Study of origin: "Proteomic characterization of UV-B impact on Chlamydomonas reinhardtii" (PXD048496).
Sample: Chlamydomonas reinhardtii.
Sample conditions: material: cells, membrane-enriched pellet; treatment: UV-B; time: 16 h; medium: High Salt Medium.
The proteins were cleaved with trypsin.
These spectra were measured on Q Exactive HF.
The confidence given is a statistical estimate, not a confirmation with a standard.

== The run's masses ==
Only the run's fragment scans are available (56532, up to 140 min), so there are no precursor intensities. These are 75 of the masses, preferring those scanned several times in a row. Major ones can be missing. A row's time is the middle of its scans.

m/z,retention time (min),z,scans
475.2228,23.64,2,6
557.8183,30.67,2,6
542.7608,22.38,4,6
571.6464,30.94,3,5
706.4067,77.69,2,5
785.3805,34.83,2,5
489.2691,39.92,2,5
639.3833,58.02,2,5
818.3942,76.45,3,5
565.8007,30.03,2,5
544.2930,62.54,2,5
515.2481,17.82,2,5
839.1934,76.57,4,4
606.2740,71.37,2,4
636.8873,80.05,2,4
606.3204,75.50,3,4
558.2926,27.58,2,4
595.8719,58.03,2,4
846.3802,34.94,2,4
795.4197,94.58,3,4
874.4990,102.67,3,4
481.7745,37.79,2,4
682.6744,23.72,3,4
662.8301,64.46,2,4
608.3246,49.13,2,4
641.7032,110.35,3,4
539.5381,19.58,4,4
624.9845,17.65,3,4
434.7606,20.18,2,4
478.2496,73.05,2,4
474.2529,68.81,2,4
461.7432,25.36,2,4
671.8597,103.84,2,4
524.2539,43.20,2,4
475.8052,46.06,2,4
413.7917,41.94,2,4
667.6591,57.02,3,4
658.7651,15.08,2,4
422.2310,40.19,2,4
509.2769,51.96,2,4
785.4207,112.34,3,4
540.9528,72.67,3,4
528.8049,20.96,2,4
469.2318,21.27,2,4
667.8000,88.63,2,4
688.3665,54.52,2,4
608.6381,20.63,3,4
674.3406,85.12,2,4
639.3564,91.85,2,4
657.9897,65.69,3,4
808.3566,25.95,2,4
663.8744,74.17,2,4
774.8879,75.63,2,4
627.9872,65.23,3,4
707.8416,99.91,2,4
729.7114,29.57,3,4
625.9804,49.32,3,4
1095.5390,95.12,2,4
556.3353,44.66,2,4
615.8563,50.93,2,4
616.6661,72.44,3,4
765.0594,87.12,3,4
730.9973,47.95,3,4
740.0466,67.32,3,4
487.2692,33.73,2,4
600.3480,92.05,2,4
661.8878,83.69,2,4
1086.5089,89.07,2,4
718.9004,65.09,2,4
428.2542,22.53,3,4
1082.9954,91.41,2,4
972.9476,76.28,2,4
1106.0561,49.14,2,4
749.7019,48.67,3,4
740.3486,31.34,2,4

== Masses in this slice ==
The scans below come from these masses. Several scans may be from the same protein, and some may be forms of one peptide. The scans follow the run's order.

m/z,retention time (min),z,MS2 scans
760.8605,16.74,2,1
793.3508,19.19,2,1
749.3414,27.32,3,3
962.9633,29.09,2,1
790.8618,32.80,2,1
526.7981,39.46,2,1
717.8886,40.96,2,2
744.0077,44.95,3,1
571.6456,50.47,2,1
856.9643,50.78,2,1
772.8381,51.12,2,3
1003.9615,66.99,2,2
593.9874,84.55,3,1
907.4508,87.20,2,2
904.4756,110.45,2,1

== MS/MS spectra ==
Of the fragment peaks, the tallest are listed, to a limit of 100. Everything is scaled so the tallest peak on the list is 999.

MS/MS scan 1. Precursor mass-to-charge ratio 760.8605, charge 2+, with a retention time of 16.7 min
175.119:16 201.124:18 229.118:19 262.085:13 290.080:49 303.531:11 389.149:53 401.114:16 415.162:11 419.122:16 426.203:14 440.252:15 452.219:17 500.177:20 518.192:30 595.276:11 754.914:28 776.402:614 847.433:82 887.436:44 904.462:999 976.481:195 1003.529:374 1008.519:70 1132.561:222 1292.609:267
What each peak is: y1+ +R at 175.119, y3+ +NY at 452.219, y6+ +PQV at 776.402, y7+ +A at 847.433, y8+ +G at 904.462, y9+ +V at 1003.529, y10+ +E at 1132.561, y11+ +C(cam) at 1292.609, b2+ +VE at 229.118, b3+ +C(cam) at 389.149, b4+ +E at 518.192, y8-NH3+ at 887.436, b4-H2O+ at 500.177, a2+ at 201.124, internal EC(cam)-CO at 262.085, internal EC(cam) at 290.080, internal EC(cam)E-H2O at 401.114, internal EC(cam)E at 419.122
Peptide: VEC(cam)EVGAPQVNYR (99%)
Source protein: Elongation factor G, chloroplastic (CHLRE_02g076250v5, A0A2K3E076)

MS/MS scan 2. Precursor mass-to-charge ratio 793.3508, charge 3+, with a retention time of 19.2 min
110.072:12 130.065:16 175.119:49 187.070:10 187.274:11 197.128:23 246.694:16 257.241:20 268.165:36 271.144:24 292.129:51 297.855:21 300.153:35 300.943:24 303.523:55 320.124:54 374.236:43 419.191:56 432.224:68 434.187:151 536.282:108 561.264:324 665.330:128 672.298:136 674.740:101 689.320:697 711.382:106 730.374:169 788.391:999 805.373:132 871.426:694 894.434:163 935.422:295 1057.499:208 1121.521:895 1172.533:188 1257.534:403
What each peak is: y1+ +R at 175.119, y3+ +QE at 432.224, y4+ +E at 561.264, y5+ +Q at 689.320, y6+ +V at 788.391, y7+ +M(ox) at 935.422, y8+ +W at 1121.521, b3+ +IGE at 300.153, b5+ +VH at 536.282, b6+ +E at 665.330, b9+ +GTA at 894.434, b12+ +TM(ox)D at 1257.534, y5-NH3+ at 672.298, y7-CH4SO+ at 871.426, y9-CH4SO+ at 1172.533, b8-H2O+ at 805.373, internal GE at 187.070, Imm-H at 110.072
Peptide: IGEVHEGTATM(ox)DWM(ox)VQEQER (99%)
Source protein: Elongation factor G, chloroplastic (CHLRE_02g076250v5, A0A2K3E076)

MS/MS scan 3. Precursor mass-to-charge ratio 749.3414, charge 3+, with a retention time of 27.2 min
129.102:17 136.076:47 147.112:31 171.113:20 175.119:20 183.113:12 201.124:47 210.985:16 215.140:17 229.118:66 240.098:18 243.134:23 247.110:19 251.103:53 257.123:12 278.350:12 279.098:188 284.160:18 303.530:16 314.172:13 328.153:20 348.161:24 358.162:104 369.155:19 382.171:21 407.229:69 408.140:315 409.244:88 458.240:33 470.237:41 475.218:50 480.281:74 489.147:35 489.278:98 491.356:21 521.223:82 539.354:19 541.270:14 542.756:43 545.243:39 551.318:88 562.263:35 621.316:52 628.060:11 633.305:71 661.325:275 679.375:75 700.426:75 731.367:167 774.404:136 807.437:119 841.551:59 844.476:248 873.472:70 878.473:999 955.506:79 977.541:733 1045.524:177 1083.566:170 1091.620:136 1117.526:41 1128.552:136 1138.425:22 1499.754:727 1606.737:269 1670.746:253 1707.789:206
What each peak is: y1+ +R at 175.119, y4+ +LNS at 489.278, y6+ +GD at 661.325, y7+ +I at 774.404, y8+ +V at 873.472, y10+ +GD at 1045.524, y15+ at 1670.746, b2+ +VE at 229.118, b4+ +VM(ox) at 475.218, y15-CH4SO+ at 1606.737, y16-CH4SO+ at 1707.789, a2+ at 201.124
Peptide: VEVM(ox)TPEDHM(ox)GDVIGDLNSR (90%)
Source protein: Elongation factor G, chloroplastic (CHLRE_02g076250v5, A0A2K3E076)

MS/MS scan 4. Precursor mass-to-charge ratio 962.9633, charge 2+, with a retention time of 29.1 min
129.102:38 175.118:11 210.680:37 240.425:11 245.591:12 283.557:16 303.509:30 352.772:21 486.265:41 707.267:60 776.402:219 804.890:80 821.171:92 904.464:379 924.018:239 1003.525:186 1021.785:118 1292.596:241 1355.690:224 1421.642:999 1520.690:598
Relative to scan 1, this peptide measures about 404.21 Da heavier. Recurring here: scan 1's y1+, y6+, y8+, y9+ and y11+.
What each peak is: y1+ +R at 175.118, y6+ at 776.402, y8+ +GA at 904.464, y9+ +V at 1003.525, y11+ +C(cam)E at 1292.596, y12+ +E at 1421.642, y13+ +V at 1520.690, b4-H2O+ at 486.265
Peptide: EFKVEC(cam)EVGAPQVNYR (90%)
Source protein: Elongation factor G, chloroplastic (CHLRE_02g076250v5, A0A2K3E076)

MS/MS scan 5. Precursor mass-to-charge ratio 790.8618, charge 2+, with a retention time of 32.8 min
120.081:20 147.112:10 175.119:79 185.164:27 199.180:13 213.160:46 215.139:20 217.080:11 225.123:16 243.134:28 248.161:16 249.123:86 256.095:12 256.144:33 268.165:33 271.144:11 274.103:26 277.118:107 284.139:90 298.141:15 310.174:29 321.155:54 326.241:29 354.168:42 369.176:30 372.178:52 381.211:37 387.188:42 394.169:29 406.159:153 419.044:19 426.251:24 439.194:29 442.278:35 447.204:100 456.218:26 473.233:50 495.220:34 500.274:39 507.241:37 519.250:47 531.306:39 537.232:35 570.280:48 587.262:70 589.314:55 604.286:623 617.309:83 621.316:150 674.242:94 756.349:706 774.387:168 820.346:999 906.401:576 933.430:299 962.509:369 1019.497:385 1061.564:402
What each peak is: y1+ +K at 147.112, y4+ +M(ox)QD at 537.232, y7+ +PAD at 820.346, y8+ +I at 933.430, b2+ +FE at 277.118, b3+ +E at 406.159, b4+ +L at 519.250, y4-CH4SO+ at 473.233, y7-CH4SO+ at 756.349, a2+ at 249.123, internal EEL at 372.178, internal PADM(ox)QD at 674.242, Imm-F at 120.081
Peptide: FEELEIPADM(ox)QDK (99%)
Source protein: Elongation factor G, chloroplastic (CHLRE_02g076250v5, A0A2K3E076)

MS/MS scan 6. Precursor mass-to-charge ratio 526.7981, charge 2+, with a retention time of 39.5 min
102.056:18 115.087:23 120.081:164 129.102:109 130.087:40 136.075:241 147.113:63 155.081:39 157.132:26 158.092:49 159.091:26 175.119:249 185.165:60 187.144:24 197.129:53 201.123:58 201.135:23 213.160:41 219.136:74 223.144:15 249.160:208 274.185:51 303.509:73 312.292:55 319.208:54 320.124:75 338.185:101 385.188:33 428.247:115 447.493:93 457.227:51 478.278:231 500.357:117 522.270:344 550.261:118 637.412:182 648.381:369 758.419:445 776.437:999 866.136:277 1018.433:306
What each peak is: y1+ +R at 175.119, y2+ +V at 274.185, y4+ +GF at 478.278, y6+ +GL at 648.381, y7+ +Q at 776.437, y1-NH3+ at 158.092, a2+ at 249.160, Imm-F at 120.081, Imm-Y at 136.075
Peptide: LYQGLGFVR (85%)
Source protein: N-acetyltransferase domain-containing protein (CHLRE_14g623800v5, A0A2K3CY59)

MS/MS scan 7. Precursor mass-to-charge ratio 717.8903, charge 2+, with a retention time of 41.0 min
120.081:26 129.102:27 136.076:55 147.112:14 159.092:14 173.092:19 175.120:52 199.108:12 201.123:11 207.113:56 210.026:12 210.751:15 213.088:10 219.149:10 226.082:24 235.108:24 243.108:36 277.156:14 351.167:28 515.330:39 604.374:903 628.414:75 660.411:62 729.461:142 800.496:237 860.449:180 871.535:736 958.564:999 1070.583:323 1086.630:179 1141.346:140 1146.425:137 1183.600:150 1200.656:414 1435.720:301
What each peak is: y1+ +R at 175.120, y4+ +NLL at 515.330, y5+ +L at 628.414, y6+ +T at 729.461, y7+ +A at 800.496, y8+ +A at 871.535, y9+ +S at 958.564, y10+ +Q at 1086.630, y11+ +N at 1200.656, b2+ +AY at 235.108, a2+ at 207.113, internal AT at 173.092, internal NQ at 243.108, Imm-Y at 136.076
Peptide: AYNQSAATLNLLR (99%)
Source protein: Phospho-2-dehydro-3-deoxyheptonate aldolase (CHLRE_17g726750v5, A8J6Q7)

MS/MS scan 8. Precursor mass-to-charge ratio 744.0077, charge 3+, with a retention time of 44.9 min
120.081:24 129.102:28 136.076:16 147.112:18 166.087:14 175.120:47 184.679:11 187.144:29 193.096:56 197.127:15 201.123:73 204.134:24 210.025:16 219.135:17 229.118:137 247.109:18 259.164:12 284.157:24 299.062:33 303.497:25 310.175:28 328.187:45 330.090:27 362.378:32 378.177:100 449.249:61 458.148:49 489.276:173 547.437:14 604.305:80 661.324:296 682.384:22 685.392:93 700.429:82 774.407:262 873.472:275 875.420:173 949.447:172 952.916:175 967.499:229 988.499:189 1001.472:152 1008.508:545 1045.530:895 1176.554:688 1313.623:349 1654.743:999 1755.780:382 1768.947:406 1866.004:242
Compared with scan 3, this peptide measures about 16.00 Da lighter. Recurring here: scan 3's b2+, y1+, y4+, y6+, y7+, y8+ and y10+. Shifted by that mass: scan 3's y15+ to 1654.743.
What each peak is: y1+ +R at 175.120, y4+ +LNS at 489.276, y5+ +D at 604.305, y6+ +G at 661.324, y7+ +I at 774.407, y8+ +V at 873.472, y9+ +D at 988.499, y10+ +G at 1045.530, y11+ +M at 1176.554, y12+ +H at 1313.623, y15+ +PED at 1654.743, y16+ +T at 1755.780, y18++ +VM(ox) at 1001.472, b2+ +VE at 229.118, b3+ +V at 328.187, b3-H2O+ at 310.175, a2+ at 201.123, internal VM(ox) at 247.109
Peptide: VEVM(ox)TPEDHMGDVIGDLNSR (99%)
Source protein: Elongation factor G, chloroplastic (CHLRE_02g076250v5, A0A2K3E076)

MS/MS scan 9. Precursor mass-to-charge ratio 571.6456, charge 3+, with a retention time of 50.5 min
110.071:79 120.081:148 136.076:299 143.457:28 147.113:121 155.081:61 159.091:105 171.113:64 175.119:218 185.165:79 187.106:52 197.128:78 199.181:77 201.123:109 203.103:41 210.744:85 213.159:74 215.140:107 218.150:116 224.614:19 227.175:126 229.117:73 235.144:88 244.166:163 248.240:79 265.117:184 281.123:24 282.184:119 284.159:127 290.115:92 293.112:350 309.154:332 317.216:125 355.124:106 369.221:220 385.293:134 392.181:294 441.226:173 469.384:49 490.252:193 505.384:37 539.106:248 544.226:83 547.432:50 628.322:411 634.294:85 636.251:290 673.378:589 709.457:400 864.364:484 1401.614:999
What each peak is: y1+ +K at 147.113, y2+ +A at 218.150, y3+ +V at 317.216, b2+ +YE at 293.112, b3+ +V at 392.181, y2-NH3+ at 201.123, a2+ at 265.117, internal PPN at 309.154, Imm-Y at 136.076
Peptide: YEVVPPNIQQDIVAK (90%)
Source protein: Elongation factor G, chloroplastic (CHLRE_02g076250v5, A0A2K3E076)

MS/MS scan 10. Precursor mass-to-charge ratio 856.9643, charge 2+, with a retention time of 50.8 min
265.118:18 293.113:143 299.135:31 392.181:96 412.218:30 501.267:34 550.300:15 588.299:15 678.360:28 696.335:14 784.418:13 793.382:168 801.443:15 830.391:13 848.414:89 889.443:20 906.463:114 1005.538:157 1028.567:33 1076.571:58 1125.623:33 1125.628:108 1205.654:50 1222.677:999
What each peak is: y7+ at 801.443, y9+ +NI at 1028.567, y10+ +P at 1125.628, y11+ +P at 1222.677, b2+ +YE at 293.113, b3+ +V at 392.181, b5+ +VP at 588.299, y7-NH3+ at 784.418, y11-NH3+ at 1205.654, a2+ at 265.118, internal PPNIQ at 550.300, internal PPNIQQ at 678.360
Peptide: YEVVPPNIQQDIVAK (90%)
Source protein: Elongation factor G, chloroplastic (CHLRE_02g076250v5, A0A2K3E076)

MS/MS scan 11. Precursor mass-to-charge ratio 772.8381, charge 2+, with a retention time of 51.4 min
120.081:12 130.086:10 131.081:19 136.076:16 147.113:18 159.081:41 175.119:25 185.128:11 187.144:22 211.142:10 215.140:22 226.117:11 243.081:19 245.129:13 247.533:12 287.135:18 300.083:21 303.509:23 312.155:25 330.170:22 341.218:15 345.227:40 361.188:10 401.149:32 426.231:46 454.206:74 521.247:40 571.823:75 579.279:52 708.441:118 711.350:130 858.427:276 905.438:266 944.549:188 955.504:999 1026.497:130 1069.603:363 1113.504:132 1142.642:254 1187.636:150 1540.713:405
What each peak is: y1+ +K at 147.113, y3+ +C(cam)F at 454.206, y6+ +SGL at 711.350, y7+ +F at 858.427, y9+ +AP at 1026.497, y1-NH3+ at 130.086, b3-NH3+ at 300.083, Imm-F at 120.081
Peptide: NSDDSAPFSGLC(cam)FK (90%)
Source protein: Elongation factor G, chloroplastic (CHLRE_02g076250v5, A0A2K3E076)

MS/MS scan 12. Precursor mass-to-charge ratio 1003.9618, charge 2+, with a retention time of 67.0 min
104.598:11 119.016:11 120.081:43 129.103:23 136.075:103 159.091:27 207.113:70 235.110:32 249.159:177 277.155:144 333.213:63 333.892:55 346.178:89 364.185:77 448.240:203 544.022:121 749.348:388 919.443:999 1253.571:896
What each peak is: y3+ +SVK at 333.213, y4+ +D at 448.240, y6+ +WD at 749.348, y8+ +GL at 919.443, y11+ +GNY at 1253.571, b2+ +IY at 277.155, b3+ +S at 364.185, y1-H2O+ at 129.103, b3-H2O+ at 346.178, a2+ at 249.159, Imm-F at 120.081, Imm-Y at 136.075, Imm-W at 159.091
Peptide: IYSFNEGNYGLWDDSVK (90%)
Source protein: fructose-bisphosphatase (CHLRE_12g510650v5, A8IKQ0)

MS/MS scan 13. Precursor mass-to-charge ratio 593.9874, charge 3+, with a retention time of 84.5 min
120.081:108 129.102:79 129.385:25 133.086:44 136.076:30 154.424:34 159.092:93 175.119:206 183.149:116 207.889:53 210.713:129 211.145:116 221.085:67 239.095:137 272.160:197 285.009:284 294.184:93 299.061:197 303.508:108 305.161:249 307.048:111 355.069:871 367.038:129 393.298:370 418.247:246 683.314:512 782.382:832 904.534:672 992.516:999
What each peak is: y6+ at 683.314, y7+ +V at 782.382, y9+ +PI at 992.516, b3+ +GTI at 272.160, y1-H2O+ at 129.102, Imm-F at 120.081
Peptide: GTIAQAFVPIVC(cam)GTAFK (90%)
Source protein: Elongation factor G, chloroplastic (CHLRE_02g076250v5, A0A2K3E076)

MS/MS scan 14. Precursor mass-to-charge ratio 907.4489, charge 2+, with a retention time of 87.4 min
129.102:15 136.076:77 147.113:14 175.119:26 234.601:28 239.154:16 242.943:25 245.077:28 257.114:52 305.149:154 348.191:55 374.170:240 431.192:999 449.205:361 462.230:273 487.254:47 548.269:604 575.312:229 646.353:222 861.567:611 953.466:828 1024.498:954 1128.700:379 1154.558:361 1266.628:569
What each peak is: y1+ +K at 147.113, y3+ +SN at 348.191, y4+ +N at 462.230, y5+ +L at 575.312, y6+ +A at 646.353, y9+ +GSY at 953.466, y10+ +A at 1024.498, y12+ +LE at 1266.628, b2+ +(fo)-IY at 305.149, b4+ +SG at 449.205, b5+ +V at 548.269, y1-H2O+ at 129.102, b3-H2O+ at 374.170, b4-H2O+ at 431.192, Imm-Y at 136.076
Peptide: (fo)-IYSGVLEAGSYALNSNK (90%)
Source protein: Elongation factor G, chloroplastic (CHLRE_02g076250v5, A0A2K3E076)

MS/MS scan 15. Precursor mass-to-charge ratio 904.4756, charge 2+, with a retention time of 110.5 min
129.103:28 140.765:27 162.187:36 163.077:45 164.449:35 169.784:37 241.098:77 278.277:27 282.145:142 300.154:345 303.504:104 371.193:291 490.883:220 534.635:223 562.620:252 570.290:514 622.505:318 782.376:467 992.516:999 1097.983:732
What each peak is: y7+ at 782.376, y9+ +PI at 992.516, b3+ +(fo)-GTI at 300.154, b4+ +A at 371.193, b6+ +QA at 570.290, y1-H2O+ at 129.103, b3-H2O+ at 282.145
Peptide: (fo)-GTIAQAFVPIVC(cam)GTAFK (40%)
Source protein: Elongation factor G, chloroplastic (CHLRE_02g076250v5, A0A2K3E076), if the peptide is right

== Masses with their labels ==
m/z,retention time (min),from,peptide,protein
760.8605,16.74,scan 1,VEC(cam)EVGAPQVNYR,"Elongation factor G, chloroplastic (A0A2K3E076)"
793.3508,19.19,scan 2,IGEVHEGTATM(ox)DWM(ox)VQEQER,"Elongation factor G, chloroplastic (A0A2K3E076)"
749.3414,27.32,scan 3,VEVM(ox)TPEDHM(ox)GDVIGDLNSR,"Elongation factor G, chloroplastic (A0A2K3E076)"
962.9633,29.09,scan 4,EFKVEC(cam)EVGAPQVNYR,"Elongation factor G, chloroplastic (A0A2K3E076)"
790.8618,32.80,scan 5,FEELEIPADM(ox)QDK,"Elongation factor G, chloroplastic (A0A2K3E076)"
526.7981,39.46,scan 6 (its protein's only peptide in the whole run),LYQGLGFVR,N-acetyltransferase domain-containing protein (A0A2K3CY59) (rests on one peptide)
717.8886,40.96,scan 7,AYNQSAATLNLLR,Phospho-2-dehydro-3-deoxyheptonate aldolase (A8J6Q7)
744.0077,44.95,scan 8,VEVM(ox)TPEDHMGDVIGDLNSR,"Elongation factor G, chloroplastic (A0A2K3E076)"
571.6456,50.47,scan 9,YEVVPPNIQQDIVAK,"Elongation factor G, chloroplastic (A0A2K3E076)"
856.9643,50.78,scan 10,YEVVPPNIQQDIVAK,"Elongation factor G, chloroplastic (A0A2K3E076)"
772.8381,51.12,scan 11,NSDDSAPFSGLC(cam)FK,"Elongation factor G, chloroplastic (A0A2K3E076)"
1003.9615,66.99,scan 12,IYSFNEGNYGLWDDSVK,fructose-bisphosphatase (A8IKQ0)
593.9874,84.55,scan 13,GTIAQAFVPIVC(cam)GTAFK,"Elongation factor G, chloroplastic (A0A2K3E076)"
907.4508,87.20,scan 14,(fo)-IYSGVLEAGSYALNSNK,"Elongation factor G, chloroplastic (A0A2K3E076)"
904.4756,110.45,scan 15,(fo)-GTIAQAFVPIVC(cam)GTAFK (only a guess),"Elongation factor G, chloroplastic (A0A2K3E076), if the peptide is right"

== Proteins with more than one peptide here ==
- Scans 1, 2, 3, 4, 5, 8, 9, 10, 11, 13 and 14: 9 peptides of Elongation factor G, chloroplastic (CHLRE_02g076250v5, A0A2K3E076). These scans cover residues 118-137, 273-285, 326-342, 381-394, 409-425, 547-562, 686-705 and 755-769 of its 776 residues. Scan 15 may belong here too.